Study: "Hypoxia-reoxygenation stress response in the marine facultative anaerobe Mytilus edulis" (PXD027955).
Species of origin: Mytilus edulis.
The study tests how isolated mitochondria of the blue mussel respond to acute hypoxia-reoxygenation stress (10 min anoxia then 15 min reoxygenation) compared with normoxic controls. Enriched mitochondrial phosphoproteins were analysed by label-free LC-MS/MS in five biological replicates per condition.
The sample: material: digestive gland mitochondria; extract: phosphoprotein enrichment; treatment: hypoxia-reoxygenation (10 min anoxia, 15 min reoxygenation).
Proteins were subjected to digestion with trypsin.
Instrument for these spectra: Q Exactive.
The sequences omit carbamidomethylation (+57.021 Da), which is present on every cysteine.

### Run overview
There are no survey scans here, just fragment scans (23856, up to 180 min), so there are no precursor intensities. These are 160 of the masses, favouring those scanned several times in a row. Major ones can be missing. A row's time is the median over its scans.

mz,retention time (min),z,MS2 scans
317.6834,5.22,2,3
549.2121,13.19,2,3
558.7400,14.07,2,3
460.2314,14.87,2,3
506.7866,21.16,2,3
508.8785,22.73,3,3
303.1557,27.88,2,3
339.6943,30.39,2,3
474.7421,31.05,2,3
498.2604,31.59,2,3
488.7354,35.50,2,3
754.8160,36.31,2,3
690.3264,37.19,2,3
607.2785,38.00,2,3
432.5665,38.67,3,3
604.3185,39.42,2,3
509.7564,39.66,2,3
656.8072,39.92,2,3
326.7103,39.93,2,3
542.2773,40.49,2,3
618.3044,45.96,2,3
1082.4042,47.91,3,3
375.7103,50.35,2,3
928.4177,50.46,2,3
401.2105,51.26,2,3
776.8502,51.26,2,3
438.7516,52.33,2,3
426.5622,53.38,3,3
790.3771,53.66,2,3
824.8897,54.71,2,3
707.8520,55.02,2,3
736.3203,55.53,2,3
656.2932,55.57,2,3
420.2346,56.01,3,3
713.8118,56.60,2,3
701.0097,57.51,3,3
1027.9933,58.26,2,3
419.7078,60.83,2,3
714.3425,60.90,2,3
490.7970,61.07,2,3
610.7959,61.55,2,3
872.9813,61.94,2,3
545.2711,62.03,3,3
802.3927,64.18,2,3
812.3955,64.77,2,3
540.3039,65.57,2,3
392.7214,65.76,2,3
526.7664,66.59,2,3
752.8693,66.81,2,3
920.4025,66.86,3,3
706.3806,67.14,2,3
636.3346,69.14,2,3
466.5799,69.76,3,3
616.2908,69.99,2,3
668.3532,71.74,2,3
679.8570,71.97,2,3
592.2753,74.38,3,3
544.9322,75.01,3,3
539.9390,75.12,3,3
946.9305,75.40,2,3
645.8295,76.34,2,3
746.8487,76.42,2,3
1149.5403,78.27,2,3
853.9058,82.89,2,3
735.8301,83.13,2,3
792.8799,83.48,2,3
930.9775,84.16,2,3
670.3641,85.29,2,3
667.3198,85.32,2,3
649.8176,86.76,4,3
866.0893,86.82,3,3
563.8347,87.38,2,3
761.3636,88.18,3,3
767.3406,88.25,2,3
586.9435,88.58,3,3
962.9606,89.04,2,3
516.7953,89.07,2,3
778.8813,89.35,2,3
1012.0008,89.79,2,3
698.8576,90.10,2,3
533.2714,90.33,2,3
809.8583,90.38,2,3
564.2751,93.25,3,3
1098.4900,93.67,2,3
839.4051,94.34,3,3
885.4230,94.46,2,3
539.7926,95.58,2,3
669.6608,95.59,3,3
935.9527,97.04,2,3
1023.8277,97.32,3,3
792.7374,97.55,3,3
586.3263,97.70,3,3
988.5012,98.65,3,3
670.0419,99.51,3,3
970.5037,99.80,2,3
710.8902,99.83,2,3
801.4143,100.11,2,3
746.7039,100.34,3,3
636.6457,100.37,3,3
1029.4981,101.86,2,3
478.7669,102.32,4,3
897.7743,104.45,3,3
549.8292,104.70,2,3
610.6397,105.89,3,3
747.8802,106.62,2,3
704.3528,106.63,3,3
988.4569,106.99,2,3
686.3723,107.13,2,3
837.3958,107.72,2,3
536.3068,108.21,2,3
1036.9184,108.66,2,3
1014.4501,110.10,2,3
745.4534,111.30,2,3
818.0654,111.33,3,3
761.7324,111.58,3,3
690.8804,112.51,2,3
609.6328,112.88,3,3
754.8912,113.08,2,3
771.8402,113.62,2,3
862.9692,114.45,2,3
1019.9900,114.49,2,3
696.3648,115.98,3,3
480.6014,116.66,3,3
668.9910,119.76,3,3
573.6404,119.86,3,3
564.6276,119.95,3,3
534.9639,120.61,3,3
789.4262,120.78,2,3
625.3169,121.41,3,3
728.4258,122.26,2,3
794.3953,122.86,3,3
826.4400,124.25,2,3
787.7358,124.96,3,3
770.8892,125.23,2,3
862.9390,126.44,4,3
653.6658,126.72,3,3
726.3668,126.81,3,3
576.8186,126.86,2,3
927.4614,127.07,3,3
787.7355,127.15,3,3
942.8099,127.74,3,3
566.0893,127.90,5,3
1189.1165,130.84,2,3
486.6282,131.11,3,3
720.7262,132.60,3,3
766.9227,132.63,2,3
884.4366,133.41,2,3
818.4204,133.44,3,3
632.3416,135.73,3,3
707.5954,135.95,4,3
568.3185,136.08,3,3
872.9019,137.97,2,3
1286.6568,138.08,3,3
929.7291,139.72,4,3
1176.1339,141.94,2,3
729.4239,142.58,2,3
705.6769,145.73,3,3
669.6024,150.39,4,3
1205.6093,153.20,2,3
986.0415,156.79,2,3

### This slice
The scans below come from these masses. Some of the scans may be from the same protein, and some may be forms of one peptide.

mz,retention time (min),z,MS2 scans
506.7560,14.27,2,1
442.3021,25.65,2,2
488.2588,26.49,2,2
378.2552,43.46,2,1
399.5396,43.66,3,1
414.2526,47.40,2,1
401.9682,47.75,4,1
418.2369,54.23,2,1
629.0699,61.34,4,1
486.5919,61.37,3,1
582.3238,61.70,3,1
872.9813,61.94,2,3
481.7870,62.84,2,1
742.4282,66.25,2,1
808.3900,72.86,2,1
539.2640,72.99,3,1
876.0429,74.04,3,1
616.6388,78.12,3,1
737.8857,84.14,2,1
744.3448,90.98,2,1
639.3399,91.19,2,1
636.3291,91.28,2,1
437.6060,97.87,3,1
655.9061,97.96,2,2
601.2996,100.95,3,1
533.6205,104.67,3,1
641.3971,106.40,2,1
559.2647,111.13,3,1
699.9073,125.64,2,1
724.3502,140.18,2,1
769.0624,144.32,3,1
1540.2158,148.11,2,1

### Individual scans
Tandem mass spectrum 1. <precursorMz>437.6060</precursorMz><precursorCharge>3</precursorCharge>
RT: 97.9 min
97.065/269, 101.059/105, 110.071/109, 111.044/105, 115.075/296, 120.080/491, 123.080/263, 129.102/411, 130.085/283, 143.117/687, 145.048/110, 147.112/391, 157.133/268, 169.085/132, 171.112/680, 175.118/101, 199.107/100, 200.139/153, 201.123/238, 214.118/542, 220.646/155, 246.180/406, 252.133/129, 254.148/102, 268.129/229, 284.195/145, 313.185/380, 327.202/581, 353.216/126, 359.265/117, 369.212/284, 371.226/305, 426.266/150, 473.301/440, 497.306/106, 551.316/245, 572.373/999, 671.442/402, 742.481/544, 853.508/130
Peak identities: 147.11 -> y1, 246.18 -> y2, 359.27 -> y3, 473.30 -> y4, 572.37 -> y5, 671.44 -> y6, 742.48 -> y7, 171.11 -> b2, 284.20 -> b3, 371.23 -> b4, 129.10 -> y1-H2O, 130.09 -> y1-NH3, 353.22 -> b4-H2O, 551.32 -> b6-H2O, 143.12 -> a2, 199.11 -> int(PT), 201.12 -> int(IS), 214.12 -> int(VN), 313.19 -> int(VVN), 327.20 -> int(VNL), 369.21 -> int(AISP), 426.27 -> int(VVNL)
Possible identities:
#1 VAISPTAVVNLVK, confident, 99%
From: proton-translocating NAD(P)(+) transhydrogenase (MEDL_67660, A0A8S3VMN0)

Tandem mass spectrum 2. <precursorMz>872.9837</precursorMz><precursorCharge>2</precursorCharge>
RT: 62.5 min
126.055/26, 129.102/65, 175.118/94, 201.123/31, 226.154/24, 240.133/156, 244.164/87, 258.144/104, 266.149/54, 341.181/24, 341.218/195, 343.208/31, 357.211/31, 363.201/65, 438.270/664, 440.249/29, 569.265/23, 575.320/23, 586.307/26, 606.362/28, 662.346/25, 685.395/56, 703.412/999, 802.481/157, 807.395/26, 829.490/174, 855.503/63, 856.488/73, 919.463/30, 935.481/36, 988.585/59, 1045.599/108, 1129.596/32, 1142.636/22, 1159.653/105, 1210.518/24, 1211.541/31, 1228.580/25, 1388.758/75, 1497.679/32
Peak identities: 244.16 -> y2, 341.22 -> y3, 438.27 -> y4, 606.36 -> y6, 703.41 -> y7, 802.48 -> y8, 988.59 -> y10, 1045.60 -> y11, 1159.65 -> y12, 1388.76 -> y14, 258.14 -> b3, 357.21 -> b4, 129.10 -> y1-H2O, 226.15 -> y2-H2O, 240.13 -> b3-H2O, 440.25 -> b5-H2O, 201.12 -> int(SI), 266.15 -> int(PPA), 363.20 -> int(PPAP)
Possible identities:
#1 GSIVTQNGSVVPPAPPPK, confident, 99%
From: proton-translocating NAD(P)(+) transhydrogenase (MEDL_67660, A0A8S3VMN0)

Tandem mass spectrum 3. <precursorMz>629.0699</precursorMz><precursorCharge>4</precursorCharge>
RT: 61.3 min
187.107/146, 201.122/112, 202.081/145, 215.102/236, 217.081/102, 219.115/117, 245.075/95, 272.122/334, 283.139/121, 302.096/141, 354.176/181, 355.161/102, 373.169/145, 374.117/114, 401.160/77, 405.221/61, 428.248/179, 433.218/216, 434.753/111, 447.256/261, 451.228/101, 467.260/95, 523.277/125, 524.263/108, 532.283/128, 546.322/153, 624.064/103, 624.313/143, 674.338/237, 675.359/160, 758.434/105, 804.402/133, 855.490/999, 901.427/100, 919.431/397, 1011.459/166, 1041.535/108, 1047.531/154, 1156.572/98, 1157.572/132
Peak identities: 447.26 -> y4, 546.32 -> y5, 675.36 -> y6, 804.40 -> y7, 919.43 -> y8, 1047.53 -> y9, 524.26 -> y9 2+, 674.34 -> y12 2+, 451.23 -> b4, 901.43 -> y8-H2O, 433.22 -> b4-H2O, 532.28 -> b5-H2O, 624.06 -> prec-H2O 4+, 624.31 -> prec-NH3 4+, 355.16 -> int(KDE-H2O), 373.17 -> int(KDE), 374.12 -> int(DEE)
Possible identities:
#1 EALHVKDEELSNVKDEEVSNVK picked at isotope +2, probable, 90%
From: Uncharacterized protein (MEDL_51380, A0A8S3UDI1)

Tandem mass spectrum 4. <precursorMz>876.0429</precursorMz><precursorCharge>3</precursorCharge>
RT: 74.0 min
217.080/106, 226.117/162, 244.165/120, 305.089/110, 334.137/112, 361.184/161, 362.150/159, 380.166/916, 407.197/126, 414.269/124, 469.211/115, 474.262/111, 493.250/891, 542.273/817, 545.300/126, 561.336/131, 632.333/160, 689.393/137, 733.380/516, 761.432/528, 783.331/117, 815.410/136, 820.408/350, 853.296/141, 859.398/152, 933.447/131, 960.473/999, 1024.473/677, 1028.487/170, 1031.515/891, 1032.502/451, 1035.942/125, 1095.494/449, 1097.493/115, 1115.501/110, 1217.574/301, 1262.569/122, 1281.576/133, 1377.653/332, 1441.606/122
Peak identities: 361.18 -> y3, 474.26 -> y4, 545.30 -> y5, 632.33 -> y6, 733.38 -> y7, 820.41 -> y8, 1024.47 -> y10, 1095.49 -> y11, 1281.58 -> y12, 1441.61 -> y13, 380.17 -> b3, 493.25 -> b4, 960.47 -> y10-CH4SO, 362.15 -> b3-H2O, 226.12 -> int(PQ), 305.09 -> int(CGS)
Possible identities:
#1 NQHIPQYCGSCWAM[+15.9949]GSTSALADR, confident, 98%
From: cathepsin X (MEDL_31934, A0A8S3SN28)

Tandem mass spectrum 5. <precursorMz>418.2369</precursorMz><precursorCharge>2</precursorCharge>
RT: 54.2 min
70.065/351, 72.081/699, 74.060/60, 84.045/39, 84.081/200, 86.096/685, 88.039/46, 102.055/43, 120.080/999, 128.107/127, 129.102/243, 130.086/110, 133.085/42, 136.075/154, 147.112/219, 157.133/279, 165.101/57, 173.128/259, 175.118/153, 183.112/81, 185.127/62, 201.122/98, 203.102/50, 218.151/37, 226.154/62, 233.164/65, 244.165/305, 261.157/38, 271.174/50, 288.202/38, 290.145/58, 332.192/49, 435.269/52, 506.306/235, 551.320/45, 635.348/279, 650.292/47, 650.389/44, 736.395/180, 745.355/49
Peak identities: 175.12 -> y1, 288.20 -> y2, 435.27 -> y3, 506.31 -> y4, 635.35 -> y5, 736.40 -> y6, 201.12 -> b2, 271.17 -> y2-NH3, 183.11 -> b2-H2O, 173.13 -> a2, 233.16 -> int(FL-CO), 261.16 -> int(FL), 72.08 -> imm. V, 74.06 -> imm. T, 84.05 -> imm. E-H2O, 86.10 -> imm. L/I, 102.06 -> imm. E, 120.08 -> imm. F
Possible identities:
#1 VTEAFLR, confident, 99%
From: 15-hydroxyprostaglandin dehydrogenase [NAD(+)] (MEDL_52598, A0A8S3UDK5)

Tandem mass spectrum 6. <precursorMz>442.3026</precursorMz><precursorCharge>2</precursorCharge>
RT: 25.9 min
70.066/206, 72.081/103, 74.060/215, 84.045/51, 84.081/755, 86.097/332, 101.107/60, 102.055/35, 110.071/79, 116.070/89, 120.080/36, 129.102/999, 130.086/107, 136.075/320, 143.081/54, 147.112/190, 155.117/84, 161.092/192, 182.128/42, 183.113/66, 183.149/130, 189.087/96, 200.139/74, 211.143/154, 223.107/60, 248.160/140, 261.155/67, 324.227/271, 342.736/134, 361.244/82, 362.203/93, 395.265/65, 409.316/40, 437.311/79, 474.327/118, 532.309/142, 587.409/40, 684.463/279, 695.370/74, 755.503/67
Peak identities: 147.11 -> y1, 248.16 -> y2, 361.24 -> y3, 474.33 -> y4, 587.41 -> y5, 684.46 -> y6, 342.74 -> y6 2+, 755.50 -> y7, 200.14 -> b2, 129.10 -> y1-H2O, 130.09 -> y1-NH3, 182.13 -> b2-H2O, 183.11 -> b2-NH3, 101.11 -> a1, 324.23 -> int(PIL), 395.27 -> int(APIL), 437.31 -> int(PILI), 70.07 -> imm. P, 74.06 -> imm. T, 84.08 -> imm. K-NH3, 86.10 -> imm. L/I
Possible identities:
#1 KAPILITK, confident, 99%
From: proton-translocating NAD(P)(+) transhydrogenase (MEDL_67660, A0A8S3VMN0)

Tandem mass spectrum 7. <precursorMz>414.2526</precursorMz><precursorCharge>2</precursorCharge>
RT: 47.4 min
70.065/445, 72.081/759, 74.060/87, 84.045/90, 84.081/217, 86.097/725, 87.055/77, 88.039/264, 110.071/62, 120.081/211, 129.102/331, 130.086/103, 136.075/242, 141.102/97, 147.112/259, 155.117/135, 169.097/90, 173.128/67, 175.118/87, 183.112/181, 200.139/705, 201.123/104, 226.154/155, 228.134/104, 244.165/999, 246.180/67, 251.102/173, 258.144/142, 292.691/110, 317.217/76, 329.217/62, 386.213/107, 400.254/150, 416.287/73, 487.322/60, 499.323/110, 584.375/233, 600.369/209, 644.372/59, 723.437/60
Peak identities: 147.11 -> y1, 244.17 -> y2, 400.25 -> y4, 499.32 -> y5, 600.37 -> y6, 228.13 -> b2, 129.10 -> y1-H2O, 130.09 -> y1-NH3, 226.15 -> y2-H2O, 87.06 -> a1, 200.14 -> a2, 173.13 -> int(TV-CO), 183.11 -> int(TV-H2O), 201.12 -> int(TV), 258.14 -> int(TVG), 70.07 -> imm. P, 72.08 -> imm. V, 74.06 -> imm. T, 84.08 -> imm. K-NH3, 86.10 -> imm. L/I
Possible identities:
#1 NLTVGVPK, confident, 99%
From: proton-translocating NAD(P)(+) transhydrogenase (MEDL_67660, A0A8S3VMN0)

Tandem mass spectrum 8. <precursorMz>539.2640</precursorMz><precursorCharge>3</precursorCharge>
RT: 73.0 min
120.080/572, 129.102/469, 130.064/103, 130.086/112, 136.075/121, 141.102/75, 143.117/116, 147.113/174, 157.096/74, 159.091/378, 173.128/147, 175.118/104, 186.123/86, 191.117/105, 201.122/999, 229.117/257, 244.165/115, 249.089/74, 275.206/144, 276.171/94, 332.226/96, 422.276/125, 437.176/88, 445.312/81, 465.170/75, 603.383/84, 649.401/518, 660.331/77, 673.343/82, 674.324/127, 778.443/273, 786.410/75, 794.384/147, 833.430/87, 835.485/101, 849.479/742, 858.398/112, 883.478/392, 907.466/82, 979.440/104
Peak identities: 147.11 -> y1, 275.21 -> y2, 422.28 -> y3, 649.40 -> y5, 835.49 -> y6, 249.09 -> b2, 465.17 -> b4, 129.10 -> y1-H2O, 130.09 -> y1-NH3, 120.08 -> imm. F, 159.09 -> imm. W
Possible identities:
#1 M[+15.9949]TESTNTWNIFKK, confident, 99%
From: Uncharacterized protein (MEDL_51380, A0A8S3UDI1)
Likely interfering peptide: DIAEGFLGKK/2 at m/z 539.30, with 229.12 -> b2, 332.23 -> y3, 445.31 -> y4, 778.44 -> y7, 849.48 -> y8

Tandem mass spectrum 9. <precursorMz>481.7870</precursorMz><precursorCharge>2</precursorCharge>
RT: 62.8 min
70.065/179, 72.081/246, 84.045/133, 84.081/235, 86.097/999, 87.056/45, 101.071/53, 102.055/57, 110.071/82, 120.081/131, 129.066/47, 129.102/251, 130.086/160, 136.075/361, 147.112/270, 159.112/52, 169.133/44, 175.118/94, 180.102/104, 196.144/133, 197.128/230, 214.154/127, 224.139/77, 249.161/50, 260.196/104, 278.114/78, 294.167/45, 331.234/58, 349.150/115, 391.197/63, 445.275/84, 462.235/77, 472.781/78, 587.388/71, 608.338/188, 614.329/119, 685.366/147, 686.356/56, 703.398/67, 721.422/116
Peak identities: 147.11 -> y1, 260.20 -> y2, 331.23 -> y3, 445.28 -> y4, 608.34 -> y5, 721.42 -> y6, 129.10 -> y1-H2O, 130.09 -> y1-NH3, 224.14 -> b2-H2O, 614.33 -> b5-H2O, 685.37 -> b6-H2O, 101.07 -> a1, 214.15 -> a2, 472.78 -> prec-H2O 2+, 278.11 -> int(YN), 349.15 -> int(YNA), 391.20 -> int(LYN), 462.24 -> int(LYNA), 84.05 -> imm. Q-NH3, 84.08 -> imm. K-NH3, 86.10 -> imm. L/I, 87.06 -> imm. N, 136.08 -> imm. Y
Possible identities:
#1 QLLYNAIK, confident, 99%
From: HUGT (MEDL_42538, A0A8S3T7P7)

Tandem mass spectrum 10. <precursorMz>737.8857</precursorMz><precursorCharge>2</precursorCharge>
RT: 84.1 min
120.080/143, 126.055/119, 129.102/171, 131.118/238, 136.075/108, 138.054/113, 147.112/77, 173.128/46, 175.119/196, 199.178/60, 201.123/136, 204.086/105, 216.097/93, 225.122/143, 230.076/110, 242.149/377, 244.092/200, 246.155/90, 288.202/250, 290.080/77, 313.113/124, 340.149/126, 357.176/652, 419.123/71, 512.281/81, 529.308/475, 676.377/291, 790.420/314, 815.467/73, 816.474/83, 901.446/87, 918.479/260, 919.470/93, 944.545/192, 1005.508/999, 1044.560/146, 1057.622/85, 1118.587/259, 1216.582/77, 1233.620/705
Peak identities: 175.12 -> y1, 246.16 -> y2, 529.31 -> y5, 676.38 -> y6, 790.42 -> y7, 918.48 -> y8, 1005.51 -> y9, 1118.59 -> y10, 1233.62 -> y11, 242.15 -> b2, 357.18 -> b3, 512.28 -> y5-NH3, 901.45 -> y8-NH3, 1216.58 -> y11-NH3, 225.12 -> b2-NH3, 340.15 -> b3-NH3, 173.13 -> int(IS-CO), 201.12 -> int(IS), 216.10 -> int(SQ), 244.09 -> int(QD), 120.08 -> imm. F
Possible identities:
#1 LQDISQNFPSVAR, confident, 99%
From: HUGT (MEDL_42538, A0A8S3T7P7)

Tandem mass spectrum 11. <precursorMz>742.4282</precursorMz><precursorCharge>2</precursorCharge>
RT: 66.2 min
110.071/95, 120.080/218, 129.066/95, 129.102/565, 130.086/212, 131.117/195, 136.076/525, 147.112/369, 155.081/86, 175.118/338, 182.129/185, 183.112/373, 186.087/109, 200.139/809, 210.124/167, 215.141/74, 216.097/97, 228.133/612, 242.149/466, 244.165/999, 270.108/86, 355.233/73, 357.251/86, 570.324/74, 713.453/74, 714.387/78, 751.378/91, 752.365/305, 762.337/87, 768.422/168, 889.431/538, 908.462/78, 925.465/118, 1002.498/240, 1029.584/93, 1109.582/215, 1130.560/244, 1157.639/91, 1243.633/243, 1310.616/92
Peak identities: 147.11 -> y1, 244.17 -> y2, 357.25 -> y3, 713.45 -> y7, 1029.58 -> y10, 1157.64 -> y11, 228.13 -> b2, 129.10 -> y1-H2O, 130.09 -> y1-NH3, 570.32 -> y11-H2O 2+, 210.12 -> b2-H2O, 925.47 -> b9-H2O, 1109.58 -> b11-H2O, 200.14 -> a2, 216.10 -> int(TN)
Possible identities:
#1 QVVQTNTATIAIPK, confident, 99%
From: K06874 (MEDL_36261, A0A8S3SMI7)

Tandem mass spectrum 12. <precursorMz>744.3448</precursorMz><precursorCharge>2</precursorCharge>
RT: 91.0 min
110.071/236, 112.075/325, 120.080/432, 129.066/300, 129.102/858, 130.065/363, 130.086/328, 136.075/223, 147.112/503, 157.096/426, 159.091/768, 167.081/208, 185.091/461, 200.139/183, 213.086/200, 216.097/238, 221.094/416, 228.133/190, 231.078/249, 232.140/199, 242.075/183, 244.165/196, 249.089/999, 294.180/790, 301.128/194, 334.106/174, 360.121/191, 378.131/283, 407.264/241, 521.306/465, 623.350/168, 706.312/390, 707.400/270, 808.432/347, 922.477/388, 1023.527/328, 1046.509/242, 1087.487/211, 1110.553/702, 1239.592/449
Against scan 8, this peptide measures about 128.10 Da lighter. Recurring here: scan 8's b2 and y1. Shifted by that mass: scan 8's y3 to 294.18 (y2 here), y5 to 521.31 (y4 here).
Peak identities: 147.11 -> y1, 294.18 -> y2, 407.26 -> y3, 521.31 -> y4, 808.43 -> y6, 922.48 -> y7, 1023.53 -> y8, 1110.55 -> y9, 1239.59 -> y10, 249.09 -> b2, 378.13 -> b3, 129.10 -> y1-H2O, 130.09 -> y1-NH3, 185.09 -> b2-CH4SO, 231.08 -> b2-H2O, 360.12 -> b3-H2O, 221.09 -> a2, 200.14 -> int(NI-CO), 216.10 -> int(TN), 228.13 -> int(NI), 301.13 -> int(WN), 120.08 -> imm. F, 159.09 -> imm. W
Possible identities:
#1 M[+15.9949]TESTNTWNIFK, confident, 99%
From: Uncharacterized protein (MEDL_51380, A0A8S3UDI1)

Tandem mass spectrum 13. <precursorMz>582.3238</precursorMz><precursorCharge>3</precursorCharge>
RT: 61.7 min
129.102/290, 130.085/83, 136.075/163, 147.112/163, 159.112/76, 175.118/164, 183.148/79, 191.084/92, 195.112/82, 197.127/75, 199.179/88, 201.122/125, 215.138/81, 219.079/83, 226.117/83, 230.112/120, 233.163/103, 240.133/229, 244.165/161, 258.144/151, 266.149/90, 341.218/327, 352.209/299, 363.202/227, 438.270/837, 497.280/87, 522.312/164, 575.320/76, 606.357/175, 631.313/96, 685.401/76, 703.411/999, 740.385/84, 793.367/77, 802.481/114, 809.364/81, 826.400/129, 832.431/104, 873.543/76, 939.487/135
Same neutral mass as scan 2, in a different charge state. Recurring here: that scan's b3, y2, y3, y4, y6, y7 and y8.
Peak identities: 147.11 -> y1, 244.17 -> y2, 341.22 -> y3, 438.27 -> y4, 606.36 -> y6, 703.41 -> y7, 352.21 -> y7 2+, 802.48 -> y8, 258.14 -> b3, 129.10 -> y1-H2O, 130.09 -> y1-NH3, 240.13 -> b3-H2O, 826.40 -> b9-H2O, 195.11 -> int(PP), 197.13 -> int(VP), 201.12 -> int(SI), 230.11 -> int(TQ), 266.15 -> int(PPA), 363.20 -> int(PPAP)
Possible identities:
#1 GSIVTQNGSVVPPAPPPK, probable, 90%
From: proton-translocating NAD(P)(+) transhydrogenase (MEDL_67660, A0A8S3VMN0)

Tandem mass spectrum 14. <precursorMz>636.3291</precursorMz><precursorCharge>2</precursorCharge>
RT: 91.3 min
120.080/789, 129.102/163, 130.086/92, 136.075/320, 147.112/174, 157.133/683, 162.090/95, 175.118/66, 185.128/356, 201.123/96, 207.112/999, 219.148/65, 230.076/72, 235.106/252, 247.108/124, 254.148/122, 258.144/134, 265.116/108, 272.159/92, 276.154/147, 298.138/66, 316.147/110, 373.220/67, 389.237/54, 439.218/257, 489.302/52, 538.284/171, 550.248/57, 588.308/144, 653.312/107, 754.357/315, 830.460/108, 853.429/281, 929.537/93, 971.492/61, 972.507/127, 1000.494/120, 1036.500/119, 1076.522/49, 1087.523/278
Peak identities: 147.11 -> y1, 276.15 -> y2, 439.22 -> y3, 538.28 -> y4, 653.31 -> y5, 754.36 -> y6, 853.43 -> y7, 1000.49 -> y8, 1087.52 -> y9, 185.13 -> b2, 272.16 -> b3, 129.10 -> y1-H2O, 130.09 -> y1-NH3, 258.14 -> y2-H2O, 254.15 -> b3-H2O, 157.13 -> a2, 201.12 -> int(LS), 207.11 -> int(SF-CO), 235.11 -> int(SF), 298.14 -> int(VTD-H2O), 316.15 -> int(VTD), 120.08 -> imm. F, 136.08 -> imm. Y
Possible identities:
#1 ALSFVTDVYEK, confident, 99%
From: HUGT (MEDL_42538, A0A8S3T7P7)

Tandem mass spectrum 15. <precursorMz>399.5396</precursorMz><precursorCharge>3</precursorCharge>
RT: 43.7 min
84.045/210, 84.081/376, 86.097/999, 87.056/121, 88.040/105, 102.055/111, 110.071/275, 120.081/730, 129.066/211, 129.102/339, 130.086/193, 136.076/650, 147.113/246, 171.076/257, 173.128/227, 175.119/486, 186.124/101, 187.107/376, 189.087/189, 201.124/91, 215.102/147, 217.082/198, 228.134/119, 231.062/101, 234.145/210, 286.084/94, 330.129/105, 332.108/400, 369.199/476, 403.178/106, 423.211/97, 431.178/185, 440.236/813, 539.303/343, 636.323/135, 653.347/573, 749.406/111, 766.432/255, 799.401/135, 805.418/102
Peak identities: 175.12 -> y1, 369.20 -> y3, 440.24 -> y4, 539.30 -> y5, 653.35 -> y6, 766.43 -> y7, 217.08 -> b2, 332.11 -> b3, 431.18 -> b4, 423.21 -> y4-NH3, 636.32 -> y6-NH3, 749.41 -> y7-NH3, 189.09 -> a2, 129.07 -> int(AG), 187.11 -> int(DV-CO), 215.10 -> int(DV), 228.13 -> int(IN), 231.06 -> int(DD), 330.13 -> int(DDV), 86.10 -> imm. L/I, 87.06 -> imm. N, 88.04 -> imm. D, 110.07 -> imm. H
Possible identities:
#1 TDDVINVAGHR, confident, 99%
From: Acyl-CoA synthetase short-chain family member 3, mitochondrial (MEDL_46943, A0A8S3TLE0)

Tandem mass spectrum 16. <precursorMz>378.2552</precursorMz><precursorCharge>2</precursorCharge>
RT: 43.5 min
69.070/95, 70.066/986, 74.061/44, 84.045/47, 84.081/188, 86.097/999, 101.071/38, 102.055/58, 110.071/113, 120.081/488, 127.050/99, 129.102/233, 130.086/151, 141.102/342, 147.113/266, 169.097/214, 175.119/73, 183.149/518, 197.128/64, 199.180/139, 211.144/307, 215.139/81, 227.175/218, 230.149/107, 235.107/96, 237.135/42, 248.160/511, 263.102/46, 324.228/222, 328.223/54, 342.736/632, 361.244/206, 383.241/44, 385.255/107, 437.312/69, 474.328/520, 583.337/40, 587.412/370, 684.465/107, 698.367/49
Relative to scan 6, this peptide measures about 128.09 Da lighter. Recurring here: scan 6's y1, y2, y3, y4, y5, y6 and y6 2+.
Peak identities: 147.11 -> y1, 248.16 -> y2, 361.24 -> y3, 474.33 -> y4, 587.41 -> y5, 684.47 -> y6, 342.74 -> y6 2+, 169.10 -> b2, 129.10 -> y1-H2O, 130.09 -> y1-NH3, 230.15 -> y2-H2O, 141.10 -> a2, 183.15 -> int(PI-CO), 197.13 -> int(IT-H2O), 199.18 -> int(IL-CO), 211.14 -> int(PI), 215.14 -> int(IT), 227.18 -> int(IL), 324.23 -> int(PIL), 328.22 -> int(LIT), 437.31 -> int(PILI), 70.07 -> imm. P, 74.06 -> imm. T, 84.08 -> imm. K-NH3, 86.10 -> imm. L/I
Possible identities:
#1 APILITK, confident, 99%
From: proton-translocating NAD(P)(+) transhydrogenase (MEDL_67660, A0A8S3VMN0)

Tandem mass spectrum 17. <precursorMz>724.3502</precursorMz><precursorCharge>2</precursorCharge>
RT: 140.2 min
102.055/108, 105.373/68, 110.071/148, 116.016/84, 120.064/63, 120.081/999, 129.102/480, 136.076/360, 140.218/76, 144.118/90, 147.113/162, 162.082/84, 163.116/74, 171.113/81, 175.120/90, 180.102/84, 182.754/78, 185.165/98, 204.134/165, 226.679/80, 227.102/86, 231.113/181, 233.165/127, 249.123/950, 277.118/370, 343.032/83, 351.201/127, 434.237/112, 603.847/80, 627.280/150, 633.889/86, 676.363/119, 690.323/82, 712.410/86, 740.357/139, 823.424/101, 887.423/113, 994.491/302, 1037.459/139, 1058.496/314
Peak identities: 147.11 -> y1, 204.13 -> y2, 351.20 -> y3, 627.28 -> y5, 740.36 -> y6, 887.42 -> y7, 1058.50 -> y9, 277.12 -> b2, 129.10 -> y1-H2O, 434.24 -> y4-CH4SO, 676.36 -> y6-CH4SO, 994.49 -> y9-CH4SO, 690.32 -> b6-H2O, 102.06 -> a1, 249.12 -> a2, 171.11 -> int(IG), 120.08 -> imm. F
Possible identities:
#1 EFIGNFLEM[+15.9949]FGK, confident, 99%
From: choline-phosphate cytidylyltransferase (MEDL_17297, A0A8S3R050)

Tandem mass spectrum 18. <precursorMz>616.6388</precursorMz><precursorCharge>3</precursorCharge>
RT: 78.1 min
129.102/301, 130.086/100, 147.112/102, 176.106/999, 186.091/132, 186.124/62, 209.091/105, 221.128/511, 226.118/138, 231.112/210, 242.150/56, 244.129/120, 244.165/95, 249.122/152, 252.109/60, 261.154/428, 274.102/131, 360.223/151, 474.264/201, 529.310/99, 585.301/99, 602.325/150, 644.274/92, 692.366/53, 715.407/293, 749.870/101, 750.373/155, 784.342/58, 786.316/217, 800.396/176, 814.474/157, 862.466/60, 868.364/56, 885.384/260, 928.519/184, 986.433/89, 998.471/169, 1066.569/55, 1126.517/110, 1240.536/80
Peak identities: 147.11 -> y1, 261.15 -> y2, 360.22 -> y3, 474.26 -> y4, 602.33 -> y5, 715.41 -> y6, 814.47 -> y7, 928.52 -> y8, 749.87 -> y13 2+, 800.40 -> y14 2+, 249.12 -> b2, 129.10 -> y1-H2O, 130.09 -> y1-NH3, 244.13 -> y2-NH3, 585.30 -> y5-NH3, 231.11 -> b2-H2O, 221.13 -> a2, 242.15 -> int(LQ), 252.11 -> int(NH), 274.10 -> int(TGD), 750.37 -> y13 2+ M+1
Possible identities:
#1 FTTGDFNHNVLQNVNK, confident, 99%
From: ATPeV1D (MEDL_53094, A0A8S3UEZ0)

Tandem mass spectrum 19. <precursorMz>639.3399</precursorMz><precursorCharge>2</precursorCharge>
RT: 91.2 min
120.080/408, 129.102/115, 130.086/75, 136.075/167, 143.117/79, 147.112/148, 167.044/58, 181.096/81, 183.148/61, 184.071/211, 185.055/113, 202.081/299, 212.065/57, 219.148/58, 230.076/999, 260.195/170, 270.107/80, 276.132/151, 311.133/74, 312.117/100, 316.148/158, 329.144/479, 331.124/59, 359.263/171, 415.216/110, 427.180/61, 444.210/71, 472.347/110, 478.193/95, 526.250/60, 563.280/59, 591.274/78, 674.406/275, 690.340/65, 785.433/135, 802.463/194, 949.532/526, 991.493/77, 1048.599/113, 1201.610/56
Peak identities: 147.11 -> y1, 260.20 -> y2, 359.26 -> y3, 472.35 -> y4, 674.41 -> y6, 802.46 -> y7, 949.53 -> y8, 1048.60 -> y9, 230.08 -> b2, 329.14 -> b3, 129.10 -> y1-H2O, 130.09 -> y1-NH3, 785.43 -> y7-NH3, 212.07 -> b2-H2O, 311.13 -> b3-H2O, 312.12 -> b3-NH3, 202.08 -> a2, 276.13 -> int(FQ), 316.15 -> int(SDI), 331.12 -> int(QSD), 415.22 -> int(SDIV), 444.21 -> int(QSDI), 478.19 -> int(FQSD), 120.08 -> imm. F
Possible identities:
#1 NDVFQSDIVLK, confident, 99%
From: proton-translocating NAD(P)(+) transhydrogenase (MEDL_67660, A0A8S3VMN0)

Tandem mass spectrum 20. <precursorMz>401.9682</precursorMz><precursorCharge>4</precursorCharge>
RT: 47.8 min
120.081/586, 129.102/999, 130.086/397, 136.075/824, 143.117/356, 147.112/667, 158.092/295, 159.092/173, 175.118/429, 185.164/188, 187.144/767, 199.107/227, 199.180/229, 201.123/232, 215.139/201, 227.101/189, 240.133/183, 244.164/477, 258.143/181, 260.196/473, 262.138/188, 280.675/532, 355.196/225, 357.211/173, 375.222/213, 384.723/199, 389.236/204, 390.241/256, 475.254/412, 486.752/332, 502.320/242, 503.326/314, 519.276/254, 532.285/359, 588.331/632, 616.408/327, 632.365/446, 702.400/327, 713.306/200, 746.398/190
Peak identities: 147.11 -> y1, 260.20 -> y2, 375.22 -> y3, 746.40 -> y6, 486.75 -> y8 2+, 357.21 -> b3, 129.10 -> y1-H2O, 130.09 -> y1-NH3, 355.20 -> int(PEK), 713.31 -> int(PEKQDD), 136.08 -> imm. Y
Possible identities:
#1 LKDLYPEKQDDLK, confident, 99%
From: HUGT (MEDL_42538, A0A8S3T7P7)

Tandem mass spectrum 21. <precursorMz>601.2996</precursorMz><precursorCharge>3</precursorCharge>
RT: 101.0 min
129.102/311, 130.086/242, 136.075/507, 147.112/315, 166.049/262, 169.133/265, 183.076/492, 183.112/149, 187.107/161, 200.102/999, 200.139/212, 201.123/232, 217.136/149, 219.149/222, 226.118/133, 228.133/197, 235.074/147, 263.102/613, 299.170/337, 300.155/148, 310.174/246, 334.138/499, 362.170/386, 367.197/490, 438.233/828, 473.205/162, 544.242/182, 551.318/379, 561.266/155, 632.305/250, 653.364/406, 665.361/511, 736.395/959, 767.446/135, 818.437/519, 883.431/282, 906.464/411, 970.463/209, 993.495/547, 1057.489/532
Peak identities: 147.11 -> y1, 310.17 -> y2, 367.20 -> y3, 438.23 -> y4, 551.32 -> y5, 665.36 -> y6, 736.40 -> y7, 883.43 -> y8, 970.46 -> y9, 1057.49 -> y10, 200.10 -> b2, 299.17 -> b3, 561.27 -> b5, 632.31 -> b6, 129.10 -> y1-H2O, 130.09 -> y1-NH3, 906.46 -> y9-CH4SO, 993.50 -> y10-CH4SO, 183.08 -> b2-NH3, 544.24 -> b5-NH3, 183.11 -> int(LS-H2O), 200.14 -> int(QV-CO), 201.12 -> int(LS), 228.13 -> int(QV), 235.07 -> int(SM[+15.9949]), 263.10 -> int(FD), 300.16 -> int(DAL), 334.14 -> int(FDA), 362.17 -> int(VFD), 136.08 -> imm. Y
Possible identities:
#1 AQVFDALSSM[+15.9949]ANIAGYK, confident, 99%
From: proton-translocating NAD(P)(+) transhydrogenase (MEDL_67660, A0A8S3VMN0)

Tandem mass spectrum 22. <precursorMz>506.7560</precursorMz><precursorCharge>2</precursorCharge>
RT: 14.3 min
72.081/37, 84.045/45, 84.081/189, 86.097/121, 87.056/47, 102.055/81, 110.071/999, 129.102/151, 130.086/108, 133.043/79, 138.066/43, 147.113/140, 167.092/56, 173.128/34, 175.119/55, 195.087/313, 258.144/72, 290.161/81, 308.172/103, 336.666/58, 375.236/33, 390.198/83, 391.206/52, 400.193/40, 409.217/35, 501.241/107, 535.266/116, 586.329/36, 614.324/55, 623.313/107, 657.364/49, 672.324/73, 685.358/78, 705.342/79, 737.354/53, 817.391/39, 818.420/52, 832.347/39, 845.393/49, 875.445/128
Peak identities: 147.11 -> y1, 390.20 -> y3, 705.34 -> y6, 818.42 -> y7, 875.45 -> y8, 195.09 -> b2, 308.17 -> b3, 409.22 -> b4, 623.31 -> b6, 737.35 -> b7, 129.10 -> y1-H2O, 130.09 -> y1-NH3, 258.14 -> y2-H2O, 290.16 -> b3-H2O, 391.21 -> b4-H2O, 167.09 -> a2, 72.08 -> imm. V, 84.05 -> imm. E-H2O, 84.08 -> imm. K-NH3, 86.10 -> imm. L/I, 87.06 -> imm. N, 102.06 -> imm. E, 110.07 -> imm. H
Possible identities:
#1 HGITVDNEK, confident, 99%
From: Acyl-CoA synthetase short-chain family member 3, mitochondrial (MEDL_46943, A0A8S3TLE0)

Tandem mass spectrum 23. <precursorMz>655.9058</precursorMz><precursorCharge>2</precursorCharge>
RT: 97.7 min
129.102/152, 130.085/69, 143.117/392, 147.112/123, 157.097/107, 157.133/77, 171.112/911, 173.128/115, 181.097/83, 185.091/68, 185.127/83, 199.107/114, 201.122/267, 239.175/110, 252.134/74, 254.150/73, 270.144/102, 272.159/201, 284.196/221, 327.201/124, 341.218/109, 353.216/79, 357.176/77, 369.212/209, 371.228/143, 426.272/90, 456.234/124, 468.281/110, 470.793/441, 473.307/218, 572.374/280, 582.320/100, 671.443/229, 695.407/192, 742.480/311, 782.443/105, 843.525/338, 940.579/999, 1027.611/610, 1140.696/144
Same neutral mass as scan 1, in a different charge state and at about the same time. Recurring here: scan 1's b2, b3, b4, y1, y4, y5, y6 and y7.
Peak identities: 147.11 -> y1, 473.31 -> y4, 572.37 -> y5, 671.44 -> y6, 742.48 -> y7, 843.53 -> y8, 940.58 -> y9, 470.79 -> y9 2+, 1027.61 -> y10, 1140.70 -> y11, 171.11 -> b2, 284.20 -> b3, 371.23 -> b4, 468.28 -> b5, 129.10 -> y1-H2O, 130.09 -> y1-NH3, 353.22 -> b4-H2O, 143.12 -> a2, 157.10 -> int(SP-CO), 157.13 -> int(AI-CO), 173.13 -> int(IS-CO), 181.10 -> int(PT-H2O), 185.09 -> int(SP), 185.13 -> int(AI), 199.11 -> int(PT), 201.12 -> int(IS), 252.13 -> int(PTA-H2O), 254.15 -> int(AIS-H2O), 270.14 -> int(PTA), 272.16 -> int(AIS), 327.20 -> int(VNL), 357.18 -> int(SPTA), 369.21 -> int(AISP), 426.27 -> int(VVNL), 582.32 -> int(PTAVVN)
Possible identities:
#1 VAISPTAVVNLVK, confident, 99%
From: proton-translocating NAD(P)(+) transhydrogenase (MEDL_67660, A0A8S3VMN0)

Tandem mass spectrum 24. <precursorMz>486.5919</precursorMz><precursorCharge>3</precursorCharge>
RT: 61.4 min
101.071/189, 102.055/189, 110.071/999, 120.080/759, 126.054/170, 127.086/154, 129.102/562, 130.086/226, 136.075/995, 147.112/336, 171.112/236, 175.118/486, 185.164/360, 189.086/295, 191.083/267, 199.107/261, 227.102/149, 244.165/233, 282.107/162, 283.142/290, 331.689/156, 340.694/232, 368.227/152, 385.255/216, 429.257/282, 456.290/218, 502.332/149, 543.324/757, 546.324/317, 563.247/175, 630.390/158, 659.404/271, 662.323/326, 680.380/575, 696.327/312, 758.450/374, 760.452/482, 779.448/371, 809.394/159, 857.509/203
Peak identities: 175.12 -> y1, 385.26 -> y3, 456.29 -> y4, 543.32 -> y5, 680.38 -> y6, 340.69 -> y6 2+, 779.45 -> y7, 368.23 -> y3-NH3, 331.69 -> y6-H2O 2+, 191.08 -> a2, 102.06 -> imm. E, 110.07 -> imm. H, 120.08 -> imm. F
Possible identities:
#1 M[+15.9949]AEAFIVHSAPIR, confident, 99%
From: HUGT (MEDL_42538, A0A8S3T7P7)

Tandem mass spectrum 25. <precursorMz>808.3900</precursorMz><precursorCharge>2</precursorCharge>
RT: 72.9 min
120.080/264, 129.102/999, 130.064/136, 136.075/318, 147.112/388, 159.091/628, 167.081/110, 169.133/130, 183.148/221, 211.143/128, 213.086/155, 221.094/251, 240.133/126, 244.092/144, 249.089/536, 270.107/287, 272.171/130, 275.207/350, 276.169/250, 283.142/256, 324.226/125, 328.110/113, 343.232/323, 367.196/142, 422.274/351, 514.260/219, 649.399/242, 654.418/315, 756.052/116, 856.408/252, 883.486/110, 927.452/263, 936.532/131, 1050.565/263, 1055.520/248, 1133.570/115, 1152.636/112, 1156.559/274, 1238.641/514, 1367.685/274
The same neutral mass as scan 8, at another charge and at about the same time. The peaks in common include scan 8's b2, y1, y2, y3 and y5.
Peak identities: 147.11 -> y1, 275.21 -> y2, 422.27 -> y3, 649.40 -> y5, 936.53 -> y7, 1050.57 -> y8, 1238.64 -> y10, 1367.69 -> y11, 249.09 -> b2, 129.10 -> y1-H2O, 221.09 -> a2, 276.17 -> int(FK), 120.08 -> imm. F, 159.09 -> imm. W
Possible identities:
#1 M[+15.9949]TESTNTWNIFKK, confident, 99%
From: Uncharacterized protein (MEDL_51380, A0A8S3UDI1)

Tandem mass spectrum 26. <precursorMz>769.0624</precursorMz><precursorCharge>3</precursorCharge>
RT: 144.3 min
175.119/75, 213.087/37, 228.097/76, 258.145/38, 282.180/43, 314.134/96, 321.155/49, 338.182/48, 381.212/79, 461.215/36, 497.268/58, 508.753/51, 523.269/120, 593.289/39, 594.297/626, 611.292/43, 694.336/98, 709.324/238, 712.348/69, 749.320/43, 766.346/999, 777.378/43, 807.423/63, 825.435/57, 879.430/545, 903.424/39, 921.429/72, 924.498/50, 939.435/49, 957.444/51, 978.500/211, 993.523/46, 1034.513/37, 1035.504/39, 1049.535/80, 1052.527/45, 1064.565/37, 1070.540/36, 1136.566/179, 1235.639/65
Peak identities: 175.12 -> y1, 338.18 -> y2, 594.30 -> y5, 709.32 -> y6, 766.35 -> y7, 879.43 -> y8, 978.50 -> y9, 1049.54 -> y10, 1136.57 -> y11, 1235.64 -> y12, 825.44 -> y16 2+, 924.50 -> y18 2+, 957.44 -> b10, 1070.54 -> b11, 321.16 -> y2-NH3, 749.32 -> y7-NH3, 228.10 -> b3-H2O, 939.44 -> b10-H2O, 1052.53 -> b11-H2O, 213.09 -> int(PD), 258.15 -> int(VSA), 314.13 -> int(TPD)
Possible identities:
#1 GSTPDTPSLTIVSAVLGDAGQYR, confident, 99%
From: Uncharacterized protein (MEDL_51380, A0A8S3UDI1)

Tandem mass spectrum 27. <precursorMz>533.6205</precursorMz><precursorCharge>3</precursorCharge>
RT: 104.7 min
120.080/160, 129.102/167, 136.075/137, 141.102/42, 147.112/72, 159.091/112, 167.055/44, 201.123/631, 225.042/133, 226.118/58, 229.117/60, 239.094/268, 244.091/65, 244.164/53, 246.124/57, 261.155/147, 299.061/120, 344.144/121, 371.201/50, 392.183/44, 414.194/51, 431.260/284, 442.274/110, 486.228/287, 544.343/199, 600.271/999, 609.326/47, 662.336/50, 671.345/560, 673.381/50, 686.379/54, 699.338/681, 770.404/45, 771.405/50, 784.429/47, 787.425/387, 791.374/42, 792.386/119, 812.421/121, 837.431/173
Peak identities: 147.11 -> y1, 261.16 -> y2, 431.26 -> y4, 544.34 -> y5, 673.38 -> y6, 787.43 -> y7, 371.20 -> b3, 486.23 -> b4, 600.27 -> b5, 699.34 -> b6, 812.42 -> b7, 129.10 -> y1-H2O, 770.40 -> y7-NH3, 671.35 -> a6, 784.43 -> a7, 244.09 -> int(NE), 414.19 -> int(NELG)
Possible identities:
#1 DRVDNVINELGLNK, confident, 99%
From: ABCG2 (MEDL_34589, A0A8S3SMD3)

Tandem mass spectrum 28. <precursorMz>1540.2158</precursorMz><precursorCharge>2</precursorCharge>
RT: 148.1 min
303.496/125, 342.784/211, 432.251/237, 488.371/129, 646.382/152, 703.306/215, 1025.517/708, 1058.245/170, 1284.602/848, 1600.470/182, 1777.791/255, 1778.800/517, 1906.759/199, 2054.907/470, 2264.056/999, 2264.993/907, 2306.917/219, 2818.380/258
Peak identities: 432.25 -> y4, 646.38 -> y6, 1025.52 -> y9, 1284.60 -> y12, 1777.79 -> y16, 2264.06 -> y20, 703.31 -> b7, 2054.91 -> b19, 1778.80 -> b16-NH3
Possible identities:
#1 DNVAGVM[+15.9949]LPIFESYQDGSDSYELTGLSR, probable, 90%
From: ATPeV1D (MEDL_53094, A0A8S3UEZ0)

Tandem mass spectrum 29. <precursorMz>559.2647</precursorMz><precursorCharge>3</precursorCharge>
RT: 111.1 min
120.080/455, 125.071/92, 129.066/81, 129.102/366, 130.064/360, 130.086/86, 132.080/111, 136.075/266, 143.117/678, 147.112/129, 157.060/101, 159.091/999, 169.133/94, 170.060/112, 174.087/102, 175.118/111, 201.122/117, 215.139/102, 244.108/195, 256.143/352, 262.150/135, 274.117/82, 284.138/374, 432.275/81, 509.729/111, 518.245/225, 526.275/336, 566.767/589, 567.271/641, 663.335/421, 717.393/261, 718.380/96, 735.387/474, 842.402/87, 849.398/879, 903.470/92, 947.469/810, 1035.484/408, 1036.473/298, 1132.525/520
Peak identities: 175.12 -> y1, 526.28 -> y4, 663.34 -> y5, 849.40 -> y7, 1035.48 -> y8, 518.25 -> y8 2+, 1132.53 -> y9, 566.77 -> y9 2+, 509.73 -> y8-NH3 2+, 174.09 -> a2, 244.11 -> int(WG), 256.14 -> int(PW-CO), 274.12 -> int(SW), 284.14 -> int(PW), 120.08 -> imm. F, 159.09 -> imm. W, 567.27 -> y9 2+ M+1
Possible identities:
#1 NSWGVPWGEHGFFR, probable, 90%
From: a variant or close relative of cathepsin X (MEDL_31934, A0A8S3SN28)

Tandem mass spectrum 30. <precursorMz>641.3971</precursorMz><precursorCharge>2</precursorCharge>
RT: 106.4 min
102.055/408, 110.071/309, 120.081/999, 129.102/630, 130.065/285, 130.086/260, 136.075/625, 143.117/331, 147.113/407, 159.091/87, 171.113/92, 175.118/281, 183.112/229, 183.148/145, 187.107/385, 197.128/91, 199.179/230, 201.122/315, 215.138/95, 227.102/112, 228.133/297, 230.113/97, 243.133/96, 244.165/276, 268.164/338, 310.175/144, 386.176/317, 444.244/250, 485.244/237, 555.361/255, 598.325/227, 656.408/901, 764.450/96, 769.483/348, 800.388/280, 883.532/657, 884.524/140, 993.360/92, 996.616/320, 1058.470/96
Peak identities: 175.12 -> y1, 555.36 -> y5, 656.41 -> y6, 769.48 -> y7, 883.53 -> y8, 996.62 -> y9, 187.11 -> b2, 268.16 -> b3-H2O
Possible identities:
#1 VSVLNITGPLIR, confident, 99%
From: eIF-2-alpha kinase activator GCN1,Protein ILITYHIA (MEDL_7414, A0A8S3QCL2)

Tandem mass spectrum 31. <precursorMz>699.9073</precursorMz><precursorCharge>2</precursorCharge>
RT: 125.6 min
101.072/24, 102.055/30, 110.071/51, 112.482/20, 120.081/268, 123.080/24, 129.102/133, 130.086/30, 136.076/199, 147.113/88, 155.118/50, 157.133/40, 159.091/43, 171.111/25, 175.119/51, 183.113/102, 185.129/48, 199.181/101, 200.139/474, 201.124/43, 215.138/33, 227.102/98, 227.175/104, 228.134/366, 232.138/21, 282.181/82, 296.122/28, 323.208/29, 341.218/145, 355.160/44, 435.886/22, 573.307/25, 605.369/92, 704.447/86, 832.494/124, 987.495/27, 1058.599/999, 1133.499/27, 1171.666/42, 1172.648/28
Peak identities: 175.12 -> y1, 232.14 -> y2, 605.37 -> y5, 704.45 -> y6, 832.49 -> y7, 1058.60 -> y9, 1171.67 -> y10, 228.13 -> b2, 341.22 -> b3, 323.21 -> b3-H2O, 200.14 -> a2, 171.11 -> int(LG), 199.18 -> int(LI-CO), 227.10 -> int(PE), 227.18 -> int(LI), 355.16 -> int(PEQ), 101.07 -> imm. Q, 102.06 -> imm. E, 120.08 -> imm. F
Possible identities:
#1 NLIPEQVFLLGR, confident, 99%
From: Vacuolar protein sorting-associated protein 41 homolog (MEDL_54211, A0A8S3UH37)

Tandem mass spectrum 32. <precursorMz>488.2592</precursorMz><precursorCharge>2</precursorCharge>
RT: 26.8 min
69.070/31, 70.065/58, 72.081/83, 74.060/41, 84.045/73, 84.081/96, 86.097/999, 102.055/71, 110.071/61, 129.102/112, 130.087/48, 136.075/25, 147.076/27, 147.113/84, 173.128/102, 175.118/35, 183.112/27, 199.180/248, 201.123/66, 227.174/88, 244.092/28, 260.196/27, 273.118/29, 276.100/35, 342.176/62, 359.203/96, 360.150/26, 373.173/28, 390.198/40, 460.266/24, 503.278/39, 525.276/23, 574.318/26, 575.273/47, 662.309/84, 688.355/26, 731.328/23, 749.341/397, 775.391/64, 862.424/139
Peak identities: 147.11 -> y1, 390.20 -> y3, 503.28 -> y4, 574.32 -> y5, 688.36 -> y6, 775.39 -> y7, 862.42 -> y8, 201.12 -> b2, 129.10 -> y1-H2O, 130.09 -> y1-NH3, 373.17 -> y3-NH3, 183.11 -> b2-H2O, 173.13 -> a2, 244.09 -> int(QD), 273.12 -> int(SNA), 360.15 -> int(SSNA), 84.05 -> imm. Q-NH3, 84.08 -> imm. K-NH3, 86.10 -> imm. L/I
Possible identities:
#1 ISSNALQDK, confident, 99%
From: Tyrosine-protein phosphatase non-receptor type 5,Receptor-type tyrosine-protein phosphatase eta (MEDL_3329, A0A8S3PVS8)
Likely interfering peptide: LLSSSEPSR/2 at m/z 488.26, with 175.12 -> y1, 227.17 -> b2, 359.20 -> y3, 575.27 -> y5, 662.31 -> y6, 749.34 -> y7

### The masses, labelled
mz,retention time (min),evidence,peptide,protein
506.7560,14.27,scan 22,HGITVDNEK,"Acyl-CoA synthetase short-chain family member 3, mitochondrial (A0A8S3TLE0)"
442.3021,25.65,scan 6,KAPILITK,proton-translocating NAD(P)(+) transhydrogenase (A0A8S3VMN0)
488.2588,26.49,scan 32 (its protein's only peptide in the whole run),ISSNALQDK,"Tyrosine-protein phosphatase non-receptor type 5,Receptor-type tyrosine-protein phosphatase eta (A0A8S3PVS8) (rests on one peptide)"
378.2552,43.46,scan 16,APILITK,proton-translocating NAD(P)(+) transhydrogenase (A0A8S3VMN0)
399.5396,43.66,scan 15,TDDVINVAGHR,"Acyl-CoA synthetase short-chain family member 3, mitochondrial (A0A8S3TLE0)"
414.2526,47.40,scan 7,NLTVGVPK,proton-translocating NAD(P)(+) transhydrogenase (A0A8S3VMN0)
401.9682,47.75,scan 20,LKDLYPEKQDDLK,HUGT (A0A8S3T7P7)
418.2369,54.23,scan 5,VTEAFLR,15-hydroxyprostaglandin dehydrogenase [NAD(+)] (A0A8S3UDK5)
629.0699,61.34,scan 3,EALHVKDEELSNVKDEEVSNVK picked at isotope +2,Uncharacterized protein (A0A8S3UDI1)
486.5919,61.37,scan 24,M[+15.9949]AEAFIVHSAPIR,HUGT (A0A8S3T7P7)
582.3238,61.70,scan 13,GSIVTQNGSVVPPAPPPK,proton-translocating NAD(P)(+) transhydrogenase (A0A8S3VMN0)
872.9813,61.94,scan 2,GSIVTQNGSVVPPAPPPK,proton-translocating NAD(P)(+) transhydrogenase (A0A8S3VMN0)
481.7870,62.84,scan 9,QLLYNAIK,HUGT (A0A8S3T7P7)
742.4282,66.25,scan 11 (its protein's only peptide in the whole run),QVVQTNTATIAIPK,K06874 (A0A8S3SMI7) (rests on one peptide)
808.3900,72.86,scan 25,M[+15.9949]TESTNTWNIFKK,Uncharacterized protein (A0A8S3UDI1)
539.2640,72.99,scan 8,M[+15.9949]TESTNTWNIFKK,Uncharacterized protein (A0A8S3UDI1)
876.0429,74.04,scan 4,NQHIPQYCGSCWAM[+15.9949]GSTSALADR,cathepsin X (A0A8S3SN28)
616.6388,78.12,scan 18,FTTGDFNHNVLQNVNK,ATPeV1D (A0A8S3UEZ0)
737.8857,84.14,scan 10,LQDISQNFPSVAR,HUGT (A0A8S3T7P7)
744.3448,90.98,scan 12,M[+15.9949]TESTNTWNIFK,Uncharacterized protein (A0A8S3UDI1)
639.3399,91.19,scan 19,NDVFQSDIVLK,proton-translocating NAD(P)(+) transhydrogenase (A0A8S3VMN0)
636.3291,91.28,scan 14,ALSFVTDVYEK,HUGT (A0A8S3T7P7)
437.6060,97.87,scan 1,VAISPTAVVNLVK,proton-translocating NAD(P)(+) transhydrogenase (A0A8S3VMN0)
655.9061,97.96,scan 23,VAISPTAVVNLVK,proton-translocating NAD(P)(+) transhydrogenase (A0A8S3VMN0)
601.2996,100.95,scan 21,AQVFDALSSM[+15.9949]ANIAGYK,proton-translocating NAD(P)(+) transhydrogenase (A0A8S3VMN0)
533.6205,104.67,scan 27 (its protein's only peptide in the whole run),DRVDNVINELGLNK,ABCG2 (A0A8S3SMD3) (rests on one peptide)
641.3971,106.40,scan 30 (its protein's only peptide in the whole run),VSVLNITGPLIR,"eIF-2-alpha kinase activator GCN1,Protein ILITYHIA (A0A8S3QCL2) (rests on one peptide)"
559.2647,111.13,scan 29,NSWGVPWGEHGFFR,a variant or close relative of cathepsin X (A0A8S3SN28)
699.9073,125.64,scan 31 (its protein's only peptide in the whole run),NLIPEQVFLLGR,Vacuolar protein sorting-associated protein 41 homolog (A0A8S3UH37) (rests on one peptide)
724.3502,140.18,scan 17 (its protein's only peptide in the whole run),EFIGNFLEM[+15.9949]FGK,choline-phosphate cytidylyltransferase (A0A8S3R050) (rests on one peptide)
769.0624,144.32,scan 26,GSTPDTPSLTIVSAVLGDAGQYR,Uncharacterized protein (A0A8S3UDI1)
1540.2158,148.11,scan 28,DNVAGVM[+15.9949]LPIFESYQDGSDSYELTGLSR,ATPeV1D (A0A8S3UEZ0)

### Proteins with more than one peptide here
- Scans 1, 2, 6, 7, 13, 16, 19, 21 and 23: 7 peptides of proton-translocating NAD(P)(+) transhydrogenase (MEDL_67660, A0A8S3VMN0). These scans cover residues 51-58, 67-79, 112-122, 175-191, 316-323 and 408-425 of its 665 residues.
- Scans 3, 8, 12, 25 and 26: 4 peptides of Uncharacterized protein (MEDL_51380, A0A8S3UDI1). These scans cover residues 114-136, 1573-1585 and 1634-1655 of its 1690 residues.
- Scans 4 and 29: 2 peptides of cathepsin X (MEDL_31934, A0A8S3SN28) or of its close relatives.
- Scans 9, 10, 14, 20 and 24: 5 peptides of HUGT (MEDL_42538, A0A8S3T7P7). These scans cover residues 245-257, 301-313, 471-483, 522-532 and 723-730 of its 1215 residues.
- Scans 15 and 22: 2 peptides of Acyl-CoA synthetase short-chain family member 3, mitochondrial (MEDL_46943, A0A8S3TLE0). These scans cover residues 224-234 and 275-283 of its 364 residues.
- Scans 18 and 28: 2 peptides of ATPeV1D (MEDL_53094, A0A8S3UEZ0). These scans cover residues 74-89 and 99-126 of its 251 residues.